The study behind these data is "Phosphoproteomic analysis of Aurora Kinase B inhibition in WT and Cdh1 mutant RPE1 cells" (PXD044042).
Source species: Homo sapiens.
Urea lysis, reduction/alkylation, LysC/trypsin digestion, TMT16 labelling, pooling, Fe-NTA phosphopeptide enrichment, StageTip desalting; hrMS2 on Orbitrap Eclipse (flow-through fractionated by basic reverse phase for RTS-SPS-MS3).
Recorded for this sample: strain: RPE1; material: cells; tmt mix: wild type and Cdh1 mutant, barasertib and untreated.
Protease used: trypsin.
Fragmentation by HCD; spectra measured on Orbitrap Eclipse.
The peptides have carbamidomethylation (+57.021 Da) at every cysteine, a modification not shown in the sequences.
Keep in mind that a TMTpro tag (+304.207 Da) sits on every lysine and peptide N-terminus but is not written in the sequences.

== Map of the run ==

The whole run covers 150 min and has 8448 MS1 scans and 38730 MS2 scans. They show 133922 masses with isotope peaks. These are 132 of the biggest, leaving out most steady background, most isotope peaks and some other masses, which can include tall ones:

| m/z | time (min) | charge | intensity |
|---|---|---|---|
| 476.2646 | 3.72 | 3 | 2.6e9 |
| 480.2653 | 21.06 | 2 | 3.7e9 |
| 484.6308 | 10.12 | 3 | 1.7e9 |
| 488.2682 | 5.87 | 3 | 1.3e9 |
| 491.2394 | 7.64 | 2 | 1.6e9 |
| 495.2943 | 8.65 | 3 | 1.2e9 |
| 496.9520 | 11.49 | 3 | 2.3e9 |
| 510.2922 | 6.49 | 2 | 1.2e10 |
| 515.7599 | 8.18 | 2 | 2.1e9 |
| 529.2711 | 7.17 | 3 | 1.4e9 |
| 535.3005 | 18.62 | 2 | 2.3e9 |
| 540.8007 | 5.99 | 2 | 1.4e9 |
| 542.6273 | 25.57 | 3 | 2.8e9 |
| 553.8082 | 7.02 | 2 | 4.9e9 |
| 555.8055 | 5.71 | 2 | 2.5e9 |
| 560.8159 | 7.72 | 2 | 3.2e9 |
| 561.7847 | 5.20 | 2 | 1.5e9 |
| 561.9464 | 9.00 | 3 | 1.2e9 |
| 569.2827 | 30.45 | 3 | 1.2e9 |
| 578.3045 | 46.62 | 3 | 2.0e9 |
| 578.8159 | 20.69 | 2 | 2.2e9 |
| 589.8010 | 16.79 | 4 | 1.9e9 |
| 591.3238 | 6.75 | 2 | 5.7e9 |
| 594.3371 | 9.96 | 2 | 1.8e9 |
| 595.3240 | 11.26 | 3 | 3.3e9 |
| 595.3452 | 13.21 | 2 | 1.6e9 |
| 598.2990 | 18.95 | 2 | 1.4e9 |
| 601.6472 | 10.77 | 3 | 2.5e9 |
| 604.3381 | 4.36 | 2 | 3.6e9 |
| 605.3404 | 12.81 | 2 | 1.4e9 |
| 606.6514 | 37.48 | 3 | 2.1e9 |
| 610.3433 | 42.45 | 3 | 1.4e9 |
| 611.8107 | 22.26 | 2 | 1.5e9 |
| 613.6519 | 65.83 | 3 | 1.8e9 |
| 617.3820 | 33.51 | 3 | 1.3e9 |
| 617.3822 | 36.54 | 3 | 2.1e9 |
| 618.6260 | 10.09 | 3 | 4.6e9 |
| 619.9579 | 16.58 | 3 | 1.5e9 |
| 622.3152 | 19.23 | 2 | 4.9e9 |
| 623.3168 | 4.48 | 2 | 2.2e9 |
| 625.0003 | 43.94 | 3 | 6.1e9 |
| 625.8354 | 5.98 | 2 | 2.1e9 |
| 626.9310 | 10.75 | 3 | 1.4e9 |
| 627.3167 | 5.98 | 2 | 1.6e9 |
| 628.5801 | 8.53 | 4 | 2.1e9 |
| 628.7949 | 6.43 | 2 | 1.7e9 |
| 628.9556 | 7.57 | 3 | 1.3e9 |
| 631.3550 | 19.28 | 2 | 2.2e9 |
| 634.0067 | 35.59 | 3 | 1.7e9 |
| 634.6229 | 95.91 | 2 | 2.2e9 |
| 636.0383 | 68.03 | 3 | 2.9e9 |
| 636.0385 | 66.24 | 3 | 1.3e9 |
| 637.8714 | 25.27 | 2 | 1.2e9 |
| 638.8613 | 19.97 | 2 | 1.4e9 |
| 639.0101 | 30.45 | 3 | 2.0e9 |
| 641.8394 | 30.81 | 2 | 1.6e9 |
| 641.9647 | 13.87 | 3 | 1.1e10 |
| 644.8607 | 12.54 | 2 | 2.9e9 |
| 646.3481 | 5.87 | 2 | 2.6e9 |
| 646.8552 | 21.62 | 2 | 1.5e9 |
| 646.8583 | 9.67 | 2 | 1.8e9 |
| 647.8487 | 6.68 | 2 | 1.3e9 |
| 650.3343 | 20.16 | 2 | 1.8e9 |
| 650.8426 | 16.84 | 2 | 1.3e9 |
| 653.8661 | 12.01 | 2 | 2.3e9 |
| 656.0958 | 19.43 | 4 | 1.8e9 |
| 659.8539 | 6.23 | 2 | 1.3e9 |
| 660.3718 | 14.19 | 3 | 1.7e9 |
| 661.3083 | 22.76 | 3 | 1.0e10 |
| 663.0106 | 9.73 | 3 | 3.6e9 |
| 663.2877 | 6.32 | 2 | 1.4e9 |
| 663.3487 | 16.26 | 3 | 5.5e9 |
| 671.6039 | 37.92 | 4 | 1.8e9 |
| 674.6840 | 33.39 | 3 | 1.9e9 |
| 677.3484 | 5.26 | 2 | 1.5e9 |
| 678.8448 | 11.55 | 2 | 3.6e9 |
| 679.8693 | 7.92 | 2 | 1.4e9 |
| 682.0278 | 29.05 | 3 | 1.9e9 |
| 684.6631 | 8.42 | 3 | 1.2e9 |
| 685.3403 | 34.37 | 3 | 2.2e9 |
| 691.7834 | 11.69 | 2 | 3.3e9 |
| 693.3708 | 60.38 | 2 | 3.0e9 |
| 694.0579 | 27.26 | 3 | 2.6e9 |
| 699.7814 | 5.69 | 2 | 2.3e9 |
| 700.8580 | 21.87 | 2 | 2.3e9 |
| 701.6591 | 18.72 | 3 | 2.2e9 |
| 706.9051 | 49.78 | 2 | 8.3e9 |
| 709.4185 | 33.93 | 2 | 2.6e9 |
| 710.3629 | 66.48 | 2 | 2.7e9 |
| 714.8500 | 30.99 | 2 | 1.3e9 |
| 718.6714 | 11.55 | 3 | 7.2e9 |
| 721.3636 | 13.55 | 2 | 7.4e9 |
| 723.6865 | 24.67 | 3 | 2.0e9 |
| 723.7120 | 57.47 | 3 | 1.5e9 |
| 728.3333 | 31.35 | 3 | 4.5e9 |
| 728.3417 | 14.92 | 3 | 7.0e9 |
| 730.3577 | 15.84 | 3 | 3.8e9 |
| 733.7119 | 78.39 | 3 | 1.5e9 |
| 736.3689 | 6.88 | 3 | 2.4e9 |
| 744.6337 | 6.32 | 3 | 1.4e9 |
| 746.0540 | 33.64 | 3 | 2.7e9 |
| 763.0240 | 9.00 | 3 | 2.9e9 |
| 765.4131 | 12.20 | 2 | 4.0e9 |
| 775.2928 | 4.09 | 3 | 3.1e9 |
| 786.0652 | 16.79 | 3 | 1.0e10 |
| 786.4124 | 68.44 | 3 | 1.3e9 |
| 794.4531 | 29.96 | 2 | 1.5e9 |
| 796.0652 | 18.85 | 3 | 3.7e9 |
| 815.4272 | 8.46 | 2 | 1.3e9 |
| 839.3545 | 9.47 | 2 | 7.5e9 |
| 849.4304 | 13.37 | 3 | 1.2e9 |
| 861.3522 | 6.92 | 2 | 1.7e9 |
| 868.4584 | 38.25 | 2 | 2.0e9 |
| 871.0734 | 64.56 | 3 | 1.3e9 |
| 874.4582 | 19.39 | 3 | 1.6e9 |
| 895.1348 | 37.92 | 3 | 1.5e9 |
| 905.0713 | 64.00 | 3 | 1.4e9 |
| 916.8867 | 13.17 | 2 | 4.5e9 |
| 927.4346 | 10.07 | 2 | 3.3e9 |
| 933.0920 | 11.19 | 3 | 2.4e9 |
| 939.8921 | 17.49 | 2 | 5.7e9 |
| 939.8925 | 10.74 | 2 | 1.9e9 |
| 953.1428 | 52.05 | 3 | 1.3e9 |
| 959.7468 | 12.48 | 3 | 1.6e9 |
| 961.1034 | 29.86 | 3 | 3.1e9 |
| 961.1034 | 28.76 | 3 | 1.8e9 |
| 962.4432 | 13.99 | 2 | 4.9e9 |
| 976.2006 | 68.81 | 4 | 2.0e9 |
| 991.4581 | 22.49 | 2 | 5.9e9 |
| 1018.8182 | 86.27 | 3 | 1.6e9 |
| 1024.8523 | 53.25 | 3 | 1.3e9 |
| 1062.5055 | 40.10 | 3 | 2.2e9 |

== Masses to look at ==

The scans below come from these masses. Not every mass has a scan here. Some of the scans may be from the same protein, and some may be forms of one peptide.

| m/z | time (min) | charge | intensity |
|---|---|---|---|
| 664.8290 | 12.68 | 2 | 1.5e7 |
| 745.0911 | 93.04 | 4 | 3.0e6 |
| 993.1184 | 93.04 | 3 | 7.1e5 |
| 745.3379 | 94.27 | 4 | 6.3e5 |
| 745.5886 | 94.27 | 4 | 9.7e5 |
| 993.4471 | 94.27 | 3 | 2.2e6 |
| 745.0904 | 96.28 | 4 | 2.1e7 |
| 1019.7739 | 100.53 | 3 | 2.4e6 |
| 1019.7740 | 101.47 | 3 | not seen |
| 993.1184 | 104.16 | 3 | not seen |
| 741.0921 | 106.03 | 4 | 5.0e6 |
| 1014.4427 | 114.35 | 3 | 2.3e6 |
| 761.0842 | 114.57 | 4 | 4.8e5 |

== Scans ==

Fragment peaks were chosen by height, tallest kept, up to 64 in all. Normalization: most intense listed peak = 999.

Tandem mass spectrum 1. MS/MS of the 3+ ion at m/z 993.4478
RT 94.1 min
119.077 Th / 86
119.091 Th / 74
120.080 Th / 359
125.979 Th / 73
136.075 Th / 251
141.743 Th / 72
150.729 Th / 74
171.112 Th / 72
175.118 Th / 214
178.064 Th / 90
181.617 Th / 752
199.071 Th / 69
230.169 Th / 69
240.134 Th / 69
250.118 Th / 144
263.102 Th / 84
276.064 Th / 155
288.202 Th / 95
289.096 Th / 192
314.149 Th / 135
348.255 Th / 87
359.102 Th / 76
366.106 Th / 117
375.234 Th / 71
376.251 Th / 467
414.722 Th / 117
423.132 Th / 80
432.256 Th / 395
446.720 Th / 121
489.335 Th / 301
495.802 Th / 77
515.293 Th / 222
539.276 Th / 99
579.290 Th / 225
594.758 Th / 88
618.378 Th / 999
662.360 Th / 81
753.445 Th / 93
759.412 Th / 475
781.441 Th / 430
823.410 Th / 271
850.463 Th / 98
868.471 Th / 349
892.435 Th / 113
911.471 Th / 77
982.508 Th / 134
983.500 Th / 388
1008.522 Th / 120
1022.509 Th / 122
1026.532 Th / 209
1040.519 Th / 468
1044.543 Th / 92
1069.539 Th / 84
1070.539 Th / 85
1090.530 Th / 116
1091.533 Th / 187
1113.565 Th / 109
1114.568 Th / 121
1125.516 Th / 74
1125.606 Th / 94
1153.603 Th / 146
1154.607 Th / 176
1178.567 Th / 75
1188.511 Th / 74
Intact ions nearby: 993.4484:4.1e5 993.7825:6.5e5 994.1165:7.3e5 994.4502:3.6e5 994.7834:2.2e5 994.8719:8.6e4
Best hit: ALEYSN[Deamidated]GIFDCQSPT[Phospho]SPFM[Oxidation]GSLR [highly likely]
Peak identities: 175.118 (y1), 288.202 (y2), 375.234 (y3), 432.256 (y4), 579.290 (y5), 823.410 (y7), 1188.511 (y10), 594.758 (y10^2), 376.251 (b1), 489.335 (b2), 618.378 (b3), 781.441 (b4), 868.471 (b5), 983.500 (b6), 1040.519 (b7), 1153.603 (b8), 515.293 (y5-64), 662.360 (y6-64), 759.412 (y7-64), 892.435 (y8-18), 446.720 (y8-18^2), 1090.530 (y10-98), 850.463 (b5-18), 1022.509 (b7-18), 348.255 (a1), 753.445 (a4), 1125.606 (a8), 171.112 (internal-GI), 263.102 (internal-FD), 276.064 (internal-DC), 289.096 (internal-CQ), 366.106 (internal-SPT[Phospho]), 423.132 (internal-FDC), 120.080 (Imm-F), 136.075 (Imm-Y), 1154.607 (b8+i)

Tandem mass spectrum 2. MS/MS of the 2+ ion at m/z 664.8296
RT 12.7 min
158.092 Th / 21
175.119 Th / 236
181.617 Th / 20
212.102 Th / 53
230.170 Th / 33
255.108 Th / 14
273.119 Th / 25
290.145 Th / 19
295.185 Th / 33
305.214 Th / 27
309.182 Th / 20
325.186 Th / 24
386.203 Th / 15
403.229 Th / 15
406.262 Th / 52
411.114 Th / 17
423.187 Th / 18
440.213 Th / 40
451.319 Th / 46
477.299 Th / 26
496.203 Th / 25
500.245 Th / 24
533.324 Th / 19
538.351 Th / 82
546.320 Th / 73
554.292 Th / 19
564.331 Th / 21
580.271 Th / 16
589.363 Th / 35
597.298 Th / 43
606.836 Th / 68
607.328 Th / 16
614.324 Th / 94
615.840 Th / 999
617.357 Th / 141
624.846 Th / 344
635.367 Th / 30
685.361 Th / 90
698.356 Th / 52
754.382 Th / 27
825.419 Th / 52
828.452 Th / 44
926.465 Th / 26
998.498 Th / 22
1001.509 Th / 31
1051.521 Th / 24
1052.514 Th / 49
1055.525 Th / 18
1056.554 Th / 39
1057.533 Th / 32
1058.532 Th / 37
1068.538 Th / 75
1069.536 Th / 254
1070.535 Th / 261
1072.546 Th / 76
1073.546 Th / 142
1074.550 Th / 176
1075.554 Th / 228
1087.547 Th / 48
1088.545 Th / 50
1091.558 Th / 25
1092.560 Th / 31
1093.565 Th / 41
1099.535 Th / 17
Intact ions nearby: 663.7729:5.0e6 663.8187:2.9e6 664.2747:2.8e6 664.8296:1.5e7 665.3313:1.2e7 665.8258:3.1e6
Best hit: TAS[Phospho]APNLDR [almost certain]
Peak identities: 175.119 (y1), 290.145 (y2), 403.229 (y3), 614.324 (y5), 685.361 (y6), 406.262 (b1), 477.299 (b2), 158.092 (y1-17), 273.119 (y2-17), 386.203 (y3-17), 500.245 (y4-17), 597.298 (y5-17), 754.382 (y7-98), 825.419 (y8-98), 546.320 (b3-98), 617.357 (b4-98), 828.452 (b6-98), 1056.554 (b8-98), 615.840 (precursor-98^2), 212.102 (internal-PN), 325.186 (internal-PNL), 440.213 (internal-PNLD), 305.214 (cleaved tag)

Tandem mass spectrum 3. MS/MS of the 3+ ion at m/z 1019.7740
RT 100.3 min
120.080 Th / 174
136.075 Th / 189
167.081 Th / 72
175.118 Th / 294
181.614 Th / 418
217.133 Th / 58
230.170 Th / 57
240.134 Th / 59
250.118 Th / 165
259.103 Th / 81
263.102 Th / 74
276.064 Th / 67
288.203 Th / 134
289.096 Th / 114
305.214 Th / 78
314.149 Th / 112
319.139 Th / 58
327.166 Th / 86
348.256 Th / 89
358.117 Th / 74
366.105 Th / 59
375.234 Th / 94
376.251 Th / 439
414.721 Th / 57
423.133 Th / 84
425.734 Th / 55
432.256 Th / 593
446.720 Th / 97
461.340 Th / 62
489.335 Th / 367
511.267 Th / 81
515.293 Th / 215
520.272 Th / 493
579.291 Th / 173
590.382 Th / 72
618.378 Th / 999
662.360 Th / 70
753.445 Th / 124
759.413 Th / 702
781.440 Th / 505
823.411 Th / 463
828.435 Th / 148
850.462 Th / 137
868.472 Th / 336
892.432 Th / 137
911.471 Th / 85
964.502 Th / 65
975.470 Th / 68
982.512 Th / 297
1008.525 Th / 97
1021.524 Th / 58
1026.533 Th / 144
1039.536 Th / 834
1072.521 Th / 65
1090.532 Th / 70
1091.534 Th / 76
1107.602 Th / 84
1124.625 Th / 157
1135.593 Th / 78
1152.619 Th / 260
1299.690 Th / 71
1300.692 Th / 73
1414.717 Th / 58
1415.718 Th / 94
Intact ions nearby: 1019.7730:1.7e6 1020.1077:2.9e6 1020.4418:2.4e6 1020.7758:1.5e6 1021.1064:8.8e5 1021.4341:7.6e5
Against scan 1, this peptide measures about 78.98 Da heavier. The peaks in common include that scan's b4, b5, y1, y2, y3, y4, y5 and y7.
Best hit: ALEYSNGIFDCQS[Phospho]PTS[Phospho]PFM[Oxidation]GSLR [highly likely]
Peak identities: 175.118 (y1), 288.203 (y2), 375.234 (y3), 432.256 (y4), 579.291 (y5), 823.411 (y7), 376.251 (b1), 489.335 (b2), 618.378 (b3), 781.440 (b4), 868.472 (b5), 982.512 (b6), 1039.536 (b7), 1152.619 (b8), 1299.690 (b9), 1414.717 (b10), 515.293 (y5-64), 662.360 (y6-64), 759.413 (y7-64), 892.432 (y8-98), 446.720 (y8-98^2), 1090.532 (y10-98), 850.462 (b5-18), 964.502 (b6-18), 1021.524 (b7-18), 1135.593 (b8-17), 348.256 (a1), 461.340 (a2), 590.382 (a3), 753.445 (a4), 1124.625 (a8), 259.103 (internal-SNG), 263.102 (internal-FD), 276.064 (internal-DC), 289.096 (internal-CQ), 366.105 (internal-S[Phospho]PT), 423.133 (internal-FDC), 120.080 (Imm-F), 136.075 (Imm-Y), 305.214 (cleaved tag), 1091.534 (y10-98+i), 1300.692 (b9+i), 1415.718 (b10+i)

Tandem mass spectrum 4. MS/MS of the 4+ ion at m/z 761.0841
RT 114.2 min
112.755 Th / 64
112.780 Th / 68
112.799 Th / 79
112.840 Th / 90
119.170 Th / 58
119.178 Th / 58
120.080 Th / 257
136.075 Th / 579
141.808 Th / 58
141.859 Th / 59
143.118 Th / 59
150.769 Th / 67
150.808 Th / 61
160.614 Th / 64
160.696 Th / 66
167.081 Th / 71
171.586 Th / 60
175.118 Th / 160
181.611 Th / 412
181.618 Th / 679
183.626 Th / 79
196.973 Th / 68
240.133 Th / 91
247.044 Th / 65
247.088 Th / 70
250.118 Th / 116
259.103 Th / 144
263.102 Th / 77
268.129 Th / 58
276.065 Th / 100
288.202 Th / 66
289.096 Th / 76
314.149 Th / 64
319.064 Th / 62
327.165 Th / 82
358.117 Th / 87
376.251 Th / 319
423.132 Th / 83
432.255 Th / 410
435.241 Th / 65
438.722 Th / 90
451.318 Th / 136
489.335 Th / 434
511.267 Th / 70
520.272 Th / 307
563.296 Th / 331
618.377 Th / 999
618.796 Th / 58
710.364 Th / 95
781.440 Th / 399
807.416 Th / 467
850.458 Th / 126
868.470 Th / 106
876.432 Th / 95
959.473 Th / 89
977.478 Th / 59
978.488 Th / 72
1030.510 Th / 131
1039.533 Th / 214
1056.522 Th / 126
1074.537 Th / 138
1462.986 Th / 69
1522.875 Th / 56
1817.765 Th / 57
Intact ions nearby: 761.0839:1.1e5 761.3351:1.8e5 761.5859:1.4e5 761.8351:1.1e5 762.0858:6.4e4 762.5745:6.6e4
Relative to scan 3, the neutral mass is about 15.99 Da lighter. Recurring here: scan 3's b2, b3, b4, b5, b7, y1, y2 and y4. Moved by the same mass: scan 3's y5 to 563.296, y7 to 807.416.
Best hit: ALEYSNGIFDCQS[Phospho]PTS[Phospho]PFMGSLR [almost certain]
Peak identities: 175.118 (y1), 288.202 (y2), 432.255 (y4), 563.296 (y5), 710.364 (y6), 807.416 (y7), 376.251 (b1), 489.335 (b2), 618.377 (b3), 781.440 (b4), 868.470 (b5), 1039.533 (b7), 876.432 (y8-98), 438.722 (y8-98^2), 977.478 (y9-98), 1074.537 (y10-98), 850.458 (b5-18), 259.103 (internal-SNG), 263.102 (internal-FD), 276.065 (internal-DC), 289.096 (internal-CQ), 423.132 (internal-FDC), 120.080 (Imm-F), 136.075 (Imm-Y), 978.488 (y9-98+i)

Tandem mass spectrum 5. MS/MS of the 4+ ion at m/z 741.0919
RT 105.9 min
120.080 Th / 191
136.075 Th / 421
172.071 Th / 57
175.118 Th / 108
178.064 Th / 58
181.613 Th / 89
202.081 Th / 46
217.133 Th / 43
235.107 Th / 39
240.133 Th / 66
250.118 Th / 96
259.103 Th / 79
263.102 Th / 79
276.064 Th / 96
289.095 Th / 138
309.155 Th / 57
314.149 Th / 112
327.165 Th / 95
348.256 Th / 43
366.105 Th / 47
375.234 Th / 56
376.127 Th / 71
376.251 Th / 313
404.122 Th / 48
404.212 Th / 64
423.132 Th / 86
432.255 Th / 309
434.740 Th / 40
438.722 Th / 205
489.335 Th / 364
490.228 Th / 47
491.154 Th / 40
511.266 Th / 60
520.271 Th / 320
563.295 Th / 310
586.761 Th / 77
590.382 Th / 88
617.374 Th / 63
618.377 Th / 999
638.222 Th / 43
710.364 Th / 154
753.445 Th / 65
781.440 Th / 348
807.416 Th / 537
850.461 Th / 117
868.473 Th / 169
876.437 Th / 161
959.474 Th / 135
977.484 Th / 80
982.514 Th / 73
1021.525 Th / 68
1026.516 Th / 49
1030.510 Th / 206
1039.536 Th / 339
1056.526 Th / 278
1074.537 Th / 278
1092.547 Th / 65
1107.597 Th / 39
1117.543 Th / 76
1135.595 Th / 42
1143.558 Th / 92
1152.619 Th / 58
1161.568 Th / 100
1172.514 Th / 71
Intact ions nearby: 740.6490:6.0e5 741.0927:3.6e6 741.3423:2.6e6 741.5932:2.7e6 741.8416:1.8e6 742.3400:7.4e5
Against scan 4, the neutral mass is about 79.97 Da lighter. The peaks in common include that scan's b4, b5, b7, y1, y4, y5, y6 and y7.
Best hit: ALEYSNGIFDCQSPTS[Phospho]PFMGSLR [almost certain]
Peak identities: 175.118 (y1), 375.234 (y3), 432.255 (y4), 563.295 (y5), 710.364 (y6), 807.416 (y7), 404.212 (y7^2), 1172.514 (y10), 586.761 (y10^2), 376.251 (b1), 489.335 (b2), 618.377 (b3), 781.440 (b4), 868.473 (b5), 982.514 (b6), 1039.536 (b7), 1152.619 (b8), 876.437 (y8-98), 438.722 (y8-98^2), 977.484 (y9-98), 1074.537 (y10-98), 1161.568 (y11-98), 850.461 (b5-18), 1021.525 (b7-18), 1135.595 (b8-17), 348.256 (a1), 590.382 (a3), 753.445 (a4), 172.071 (internal-NG), 202.081 (internal-SN), 235.107 (internal-FD-28), 259.103 (internal-SNG), 263.102 (internal-FD), 276.064 (internal-DC), 289.095 (internal-CQ), 366.105 (internal-PTS[Phospho]), 376.127 (internal-CQS), 404.122 (internal-DCQ), 423.132 (internal-FDC), 491.154 (internal-DCQS), 120.080 (Imm-F), 136.075 (Imm-Y)

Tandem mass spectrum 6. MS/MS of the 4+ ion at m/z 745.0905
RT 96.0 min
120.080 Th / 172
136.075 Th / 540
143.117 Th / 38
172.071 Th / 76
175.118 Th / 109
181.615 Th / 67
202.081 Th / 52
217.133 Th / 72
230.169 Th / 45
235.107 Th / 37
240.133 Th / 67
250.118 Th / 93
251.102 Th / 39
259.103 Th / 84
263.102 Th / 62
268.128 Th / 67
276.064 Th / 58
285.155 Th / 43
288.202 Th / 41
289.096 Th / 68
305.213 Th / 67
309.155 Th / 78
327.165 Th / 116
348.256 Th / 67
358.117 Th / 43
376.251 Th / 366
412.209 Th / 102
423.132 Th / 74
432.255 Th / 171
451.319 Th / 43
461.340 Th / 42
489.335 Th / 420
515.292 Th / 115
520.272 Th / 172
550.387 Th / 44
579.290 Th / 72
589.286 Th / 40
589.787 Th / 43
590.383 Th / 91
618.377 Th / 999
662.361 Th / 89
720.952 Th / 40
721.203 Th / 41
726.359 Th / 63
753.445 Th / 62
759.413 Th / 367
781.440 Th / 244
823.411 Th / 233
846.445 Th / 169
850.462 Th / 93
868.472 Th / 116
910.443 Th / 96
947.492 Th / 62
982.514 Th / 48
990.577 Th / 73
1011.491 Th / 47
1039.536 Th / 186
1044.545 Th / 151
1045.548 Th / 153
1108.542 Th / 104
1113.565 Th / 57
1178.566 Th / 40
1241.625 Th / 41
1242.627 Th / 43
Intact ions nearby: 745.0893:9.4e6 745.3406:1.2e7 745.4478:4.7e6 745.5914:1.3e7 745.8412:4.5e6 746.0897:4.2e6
Against scan 3, the neutral mass is about 79.97 Da lighter. Recurring here: that scan's b5, b6, b7, y1, y2, y4, y5 and y7.
Best hit: ALEYSNGIFDCQS[Phospho]PTSPFM[Oxidation]GSLR [almost certain]
Peak identities: 175.118 (y1), 288.202 (y2), 432.255 (y4), 579.290 (y5), 726.359 (y6), 823.411 (y7), 412.209 (y7^2), 910.443 (y8), 1011.491 (y9), 1108.542 (y10), 376.251 (b1), 489.335 (b2), 618.377 (b3), 781.440 (b4), 868.472 (b5), 982.514 (b6), 1039.536 (b7), 515.292 (y5-64), 662.361 (y6-64), 759.413 (y7-64), 846.445 (y8-64), 947.492 (y9-64), 1044.545 (y10-64), 589.286 (y11-98^2), 850.462 (b5-18), 348.256 (a1), 461.340 (a2), 590.383 (a3), 753.445 (a4), 172.071 (internal-NG), 202.081 (internal-SN), 235.107 (internal-FD-28), 251.102 (internal-YS), 259.103 (internal-SNG), 263.102 (internal-FD), 276.064 (internal-DC), 285.155 (internal-NGI), 289.096 (internal-CQ), 423.132 (internal-FDC), 120.080 (Imm-F), 136.075 (Imm-Y), 305.213 (cleaved tag), 589.787 (y11-98^2+i), 1045.548 (y10-64+i)

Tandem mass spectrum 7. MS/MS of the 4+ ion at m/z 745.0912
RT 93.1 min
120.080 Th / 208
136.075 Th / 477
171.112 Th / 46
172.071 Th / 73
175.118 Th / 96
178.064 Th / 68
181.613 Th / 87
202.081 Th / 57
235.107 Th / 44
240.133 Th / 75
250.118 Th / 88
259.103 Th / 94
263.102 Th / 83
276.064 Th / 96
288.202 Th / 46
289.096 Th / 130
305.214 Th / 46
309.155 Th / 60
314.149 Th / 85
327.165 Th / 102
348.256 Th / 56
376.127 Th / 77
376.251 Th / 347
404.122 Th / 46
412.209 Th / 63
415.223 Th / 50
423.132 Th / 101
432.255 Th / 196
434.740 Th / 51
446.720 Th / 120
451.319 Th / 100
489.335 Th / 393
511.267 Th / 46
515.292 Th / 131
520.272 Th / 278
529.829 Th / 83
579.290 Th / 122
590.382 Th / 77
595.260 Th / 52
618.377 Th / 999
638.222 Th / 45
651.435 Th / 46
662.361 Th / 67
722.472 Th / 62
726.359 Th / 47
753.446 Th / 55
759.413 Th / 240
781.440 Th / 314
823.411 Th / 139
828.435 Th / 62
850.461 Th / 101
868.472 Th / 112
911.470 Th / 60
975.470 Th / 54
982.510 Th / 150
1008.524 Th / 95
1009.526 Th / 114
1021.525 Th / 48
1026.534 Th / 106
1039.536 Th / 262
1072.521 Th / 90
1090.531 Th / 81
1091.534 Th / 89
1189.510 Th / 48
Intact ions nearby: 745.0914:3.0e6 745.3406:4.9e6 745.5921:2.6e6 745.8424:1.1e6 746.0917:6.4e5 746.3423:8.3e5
Same precursor as scan 6, but 3 min earlier. A modification may sit on another residue here, which would move the fragments between the two sites. Shared peaks include that scan's b7, y1, y2, y4, y5, y6, y7 and y7^2.
Best hit: ALEYSNGIFDCQSPTS[Phospho]PFM[Oxidation]GSLR [highly likely]
Peak identities: 175.118 (y1), 288.202 (y2), 432.255 (y4), 579.290 (y5), 726.359 (y6), 823.411 (y7), 412.209 (y7^2), 376.251 (b1), 489.335 (b2), 618.377 (b3), 781.440 (b4), 868.472 (b5), 982.510 (b6), 1039.536 (b7), 515.292 (y5-64), 662.361 (y6-64), 759.413 (y7-64), 446.720 (y8-98^2), 1090.531 (y10-98), 850.461 (b5-18), 1021.525 (b7-18), 348.256 (a1), 590.382 (a3), 753.446 (a4), 171.112 (internal-GI), 172.071 (internal-NG), 202.081 (internal-SN), 235.107 (internal-FD-28), 259.103 (internal-SNG), 263.102 (internal-FD), 276.064 (internal-DC), 289.096 (internal-CQ), 376.127 (internal-CQS), 404.122 (internal-DCQ), 423.132 (internal-FDC), 120.080 (Imm-F), 136.075 (Imm-Y), 305.214 (cleaved tag), 1091.534 (y10-98+i)

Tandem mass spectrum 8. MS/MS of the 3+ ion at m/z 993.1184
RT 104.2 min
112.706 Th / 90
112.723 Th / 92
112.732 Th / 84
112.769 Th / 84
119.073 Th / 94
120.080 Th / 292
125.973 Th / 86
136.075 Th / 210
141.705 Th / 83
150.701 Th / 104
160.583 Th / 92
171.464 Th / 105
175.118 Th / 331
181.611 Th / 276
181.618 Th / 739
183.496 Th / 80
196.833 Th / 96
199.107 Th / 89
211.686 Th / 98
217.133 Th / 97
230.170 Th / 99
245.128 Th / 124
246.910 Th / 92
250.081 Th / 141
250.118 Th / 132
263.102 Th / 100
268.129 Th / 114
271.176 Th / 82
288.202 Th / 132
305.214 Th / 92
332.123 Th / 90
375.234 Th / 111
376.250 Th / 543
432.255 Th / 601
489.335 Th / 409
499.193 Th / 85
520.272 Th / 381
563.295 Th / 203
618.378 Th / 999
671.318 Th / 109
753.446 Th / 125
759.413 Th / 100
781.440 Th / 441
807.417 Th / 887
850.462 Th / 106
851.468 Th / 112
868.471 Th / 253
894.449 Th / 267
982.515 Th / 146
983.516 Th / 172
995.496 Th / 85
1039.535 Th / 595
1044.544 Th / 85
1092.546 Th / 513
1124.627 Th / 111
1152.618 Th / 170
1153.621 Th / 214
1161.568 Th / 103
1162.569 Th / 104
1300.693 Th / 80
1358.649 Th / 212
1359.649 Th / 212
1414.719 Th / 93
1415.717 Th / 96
Same neutral mass as scan 6, at another charge, but 8 min later. A modification may sit on another residue here, which would move the fragments between the two sites. The peaks in common include scan 6's b3, b4, b5, b6, b7, y1, y2 and y4.
Best hit: ALEYSNGIFDCQS[Phospho]P[Oxidation]TSPFMGSLR [almost certain]
Peak identities: 175.118 (y1), 288.202 (y2), 375.234 (y3), 432.255 (y4), 563.295 (y5), 807.417 (y7), 894.449 (y8), 995.496 (y9), 376.250 (b1), 489.335 (b2), 618.378 (b3), 781.440 (b4), 868.471 (b5), 982.515 (b6), 1039.535 (b7), 1152.618 (b8), 1414.719 (b10), 271.176 (y2-17), 850.462 (b5-18), 753.446 (a4), 1124.627 (a8), 217.133 (internal-PF-28), 245.128 (internal-PF), 263.102 (internal-FD), 120.080 (Imm-F), 136.075 (Imm-Y), 305.214 (cleaved tag), 851.468 (b5-18+i), 983.516 (b6+i), 1153.621 (b8+i), 1415.717 (b10+i)

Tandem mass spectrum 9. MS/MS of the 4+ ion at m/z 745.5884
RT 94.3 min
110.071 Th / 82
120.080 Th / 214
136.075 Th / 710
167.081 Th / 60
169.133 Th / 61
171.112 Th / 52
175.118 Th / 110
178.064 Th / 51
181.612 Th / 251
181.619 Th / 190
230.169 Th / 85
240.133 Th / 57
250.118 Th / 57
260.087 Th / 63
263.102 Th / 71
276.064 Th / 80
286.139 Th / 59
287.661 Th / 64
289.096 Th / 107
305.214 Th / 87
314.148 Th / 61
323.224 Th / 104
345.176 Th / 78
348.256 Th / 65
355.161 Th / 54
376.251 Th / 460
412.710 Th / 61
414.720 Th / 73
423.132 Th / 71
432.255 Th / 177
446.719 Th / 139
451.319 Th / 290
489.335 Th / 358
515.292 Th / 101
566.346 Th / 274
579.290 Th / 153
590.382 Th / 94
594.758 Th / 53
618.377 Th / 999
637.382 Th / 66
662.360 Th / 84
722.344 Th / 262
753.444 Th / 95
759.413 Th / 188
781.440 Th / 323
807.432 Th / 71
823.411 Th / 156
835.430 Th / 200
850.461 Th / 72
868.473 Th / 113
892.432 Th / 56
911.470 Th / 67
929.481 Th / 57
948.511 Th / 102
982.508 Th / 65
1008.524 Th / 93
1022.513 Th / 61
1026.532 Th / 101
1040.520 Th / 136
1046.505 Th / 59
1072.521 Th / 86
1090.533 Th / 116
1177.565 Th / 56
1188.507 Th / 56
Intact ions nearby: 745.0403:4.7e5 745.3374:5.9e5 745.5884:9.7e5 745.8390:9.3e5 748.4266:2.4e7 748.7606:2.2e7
Best hit: ALEYSNGIFDCQSPTS[Phospho]PFM[Oxidation]GSLR via the M+2 peak [about even] / ALEYSN[Deamidated]GIFDCQSPT[Phospho]SPFM[Oxidation]GSLR via the M+1 peak [less likely]
Peak identities (first sequence): 175.118 (y1), 432.255 (y4), 579.290 (y5), 823.411 (y7), 1188.507 (y10), 594.758 (y10^2), 376.251 (b1), 489.335 (b2), 618.377 (b3), 781.440 (b4), 868.473 (b5), 982.508 (b6), 515.292 (y5-64), 662.360 (y6-64), 759.413 (y7-64), 892.432 (y8-98), 446.719 (y8-98^2), 1090.533 (y10-98), 1177.565 (y11-98), 850.461 (b5-18), 1022.513 (b7-17), 348.256 (a1), 590.382 (a3), 753.444 (a4), 171.112 (internal-GI), 263.102 (internal-FD), 276.064 (internal-DC), 286.139 (internal-SPT), 289.096 (internal-CQ), 423.132 (internal-FDC), 120.080 (Imm-F), 136.075 (Imm-Y), 305.214 (cleaved tag)

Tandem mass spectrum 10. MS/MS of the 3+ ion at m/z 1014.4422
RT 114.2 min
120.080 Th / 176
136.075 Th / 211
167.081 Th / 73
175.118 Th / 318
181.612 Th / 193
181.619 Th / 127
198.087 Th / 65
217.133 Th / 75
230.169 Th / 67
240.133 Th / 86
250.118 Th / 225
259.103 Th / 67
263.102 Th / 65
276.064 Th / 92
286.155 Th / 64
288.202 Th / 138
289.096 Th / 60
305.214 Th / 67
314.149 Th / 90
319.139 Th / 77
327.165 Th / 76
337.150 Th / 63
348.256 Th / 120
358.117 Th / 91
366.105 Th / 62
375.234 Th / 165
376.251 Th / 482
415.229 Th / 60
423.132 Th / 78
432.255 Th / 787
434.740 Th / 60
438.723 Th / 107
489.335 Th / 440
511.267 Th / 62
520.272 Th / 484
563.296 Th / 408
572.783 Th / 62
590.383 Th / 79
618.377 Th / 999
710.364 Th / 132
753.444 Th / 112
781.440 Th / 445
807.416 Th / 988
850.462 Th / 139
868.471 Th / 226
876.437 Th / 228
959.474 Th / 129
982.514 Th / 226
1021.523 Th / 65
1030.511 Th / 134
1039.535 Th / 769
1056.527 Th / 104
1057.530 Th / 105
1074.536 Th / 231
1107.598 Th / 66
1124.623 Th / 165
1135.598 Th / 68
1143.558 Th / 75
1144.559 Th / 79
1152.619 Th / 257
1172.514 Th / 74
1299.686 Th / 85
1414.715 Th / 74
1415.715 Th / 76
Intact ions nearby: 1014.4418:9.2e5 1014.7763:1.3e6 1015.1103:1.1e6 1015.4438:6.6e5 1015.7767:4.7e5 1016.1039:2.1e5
The same neutral mass as scan 4, at another charge and at about the same time. The peaks in common include scan 4's b5, b7, y1, y2, y4, y5, y6 and y7.
Best hit: ALEYSNGIFDCQS[Phospho]PTS[Phospho]PFMGSLR [almost certain]
Peak identities: 175.118 (y1), 288.202 (y2), 375.234 (y3), 432.255 (y4), 563.296 (y5), 710.364 (y6), 807.416 (y7), 1172.514 (y10), 376.251 (b1), 489.335 (b2), 618.377 (b3), 781.440 (b4), 868.471 (b5), 982.514 (b6), 1039.535 (b7), 1152.619 (b8), 1299.686 (b9), 1414.715 (b10), 415.229 (y4-17), 876.437 (y8-98), 438.723 (y8-98^2), 1074.536 (y10-98), 850.462 (b5-18), 1021.523 (b7-18), 1135.598 (b8-17), 348.256 (a1), 590.383 (a3), 753.444 (a4), 1124.623 (a8), 259.103 (internal-SNG), 263.102 (internal-FD), 276.064 (internal-DC), 289.096 (internal-CQ), 366.105 (internal-S[Phospho]PT), 423.132 (internal-FDC), 120.080 (Imm-F), 136.075 (Imm-Y), 305.214 (cleaved tag), 1415.715 (b10+i)

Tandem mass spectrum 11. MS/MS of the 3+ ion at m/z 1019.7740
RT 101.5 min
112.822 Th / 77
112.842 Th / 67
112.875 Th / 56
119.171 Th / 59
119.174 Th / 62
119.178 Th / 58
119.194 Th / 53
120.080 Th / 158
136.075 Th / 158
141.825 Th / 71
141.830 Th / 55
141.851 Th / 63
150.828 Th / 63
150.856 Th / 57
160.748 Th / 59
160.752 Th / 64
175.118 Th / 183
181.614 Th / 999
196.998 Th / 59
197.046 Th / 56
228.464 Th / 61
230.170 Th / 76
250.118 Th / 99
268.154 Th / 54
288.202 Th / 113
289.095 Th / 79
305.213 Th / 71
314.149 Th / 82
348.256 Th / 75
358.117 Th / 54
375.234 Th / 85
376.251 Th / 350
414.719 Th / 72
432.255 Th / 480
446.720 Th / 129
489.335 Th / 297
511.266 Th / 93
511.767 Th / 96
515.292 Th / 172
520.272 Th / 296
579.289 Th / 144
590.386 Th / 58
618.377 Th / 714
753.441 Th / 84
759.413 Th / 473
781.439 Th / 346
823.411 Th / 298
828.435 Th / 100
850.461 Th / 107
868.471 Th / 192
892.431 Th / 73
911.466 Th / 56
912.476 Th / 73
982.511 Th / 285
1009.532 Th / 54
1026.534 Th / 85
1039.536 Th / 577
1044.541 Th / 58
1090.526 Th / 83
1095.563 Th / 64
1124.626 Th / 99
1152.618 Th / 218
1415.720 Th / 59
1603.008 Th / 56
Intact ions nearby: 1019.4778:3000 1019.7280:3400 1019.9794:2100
Same precursor as scan 3. Shared peaks include scan 3's b7, b8, y1, y2, y3, y4, y5 and y7.
Best hit: ALEYSNGIFDCQS[Phospho]PTS[Phospho]PFM[Oxidation]GSLR [highly likely] / ALEYSNGIFDCQSPT[Phospho]S[Phospho]PFM[Oxidation]GSLR [less likely]
Peak identities (first sequence): 175.118 (y1), 288.202 (y2), 375.234 (y3), 432.255 (y4), 579.289 (y5), 823.411 (y7), 376.251 (b1), 489.335 (b2), 618.377 (b3), 781.439 (b4), 868.471 (b5), 982.511 (b6), 1039.536 (b7), 1152.618 (b8), 515.292 (y5-64), 759.413 (y7-64), 892.431 (y8-98), 446.720 (y8-98^2), 1090.526 (y10-98), 850.461 (b5-18), 348.256 (a1), 590.386 (a3), 753.441 (a4), 1124.626 (a8), 289.095 (internal-CQ), 120.080 (Imm-F), 136.075 (Imm-Y), 305.213 (cleaved tag)

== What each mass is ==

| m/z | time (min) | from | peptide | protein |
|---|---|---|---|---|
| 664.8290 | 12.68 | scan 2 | TAS[Phospho]APNLDR | a variant or close relative of PPFIBP1 |
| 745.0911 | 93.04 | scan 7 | ALEYSNGIFDCQSPTS[Phospho]PFM[Oxidation]GSLR | PPFIBP1 |
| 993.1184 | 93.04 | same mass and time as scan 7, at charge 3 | ALEYSNGIFDCQSPTS[Phospho]PFM[Oxidation]GSLR | PPFIBP1 |
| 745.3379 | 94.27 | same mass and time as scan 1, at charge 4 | ALEYSN[Deamidated]GIFDCQSPT[Phospho]SPFM[Oxidation]GSLR | PPFIBP1 |
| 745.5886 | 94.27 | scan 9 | ALEYSNGIFDCQSPTS[Phospho]PFM[Oxidation]GSLR via the M+2 peak (modification uncertain) | PPFIBP1 |
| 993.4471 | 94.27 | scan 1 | ALEYSN[Deamidated]GIFDCQSPT[Phospho]SPFM[Oxidation]GSLR | PPFIBP1 |
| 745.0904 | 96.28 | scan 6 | ALEYSNGIFDCQS[Phospho]PTSPFM[Oxidation]GSLR | PPFIBP1 |
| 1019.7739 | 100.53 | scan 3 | ALEYSNGIFDCQS[Phospho]PTS[Phospho]PFM[Oxidation]GSLR | PPFIBP1 |
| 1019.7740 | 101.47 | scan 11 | ALEYSNGIFDCQS[Phospho]PTS[Phospho]PFM[Oxidation]GSLR (site uncertain) | PPFIBP1 |
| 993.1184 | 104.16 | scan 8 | ALEYSNGIFDCQS[Phospho]P[Oxidation]TSPFMGSLR | PPFIBP1 |
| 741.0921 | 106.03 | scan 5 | ALEYSNGIFDCQSPTS[Phospho]PFMGSLR | PPFIBP1 |
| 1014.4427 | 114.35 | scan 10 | ALEYSNGIFDCQS[Phospho]PTS[Phospho]PFMGSLR | PPFIBP1 |
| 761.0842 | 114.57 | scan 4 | ALEYSNGIFDCQS[Phospho]PTS[Phospho]PFMGSLR | PPFIBP1 |

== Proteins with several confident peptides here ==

- Scans 1, 2, 3, 4, 5, 6, 7, 8, 9, 10 and 11: 2 peptides of Liprin-beta-1 (PPFIBP1, Q86W92) or of its close relatives.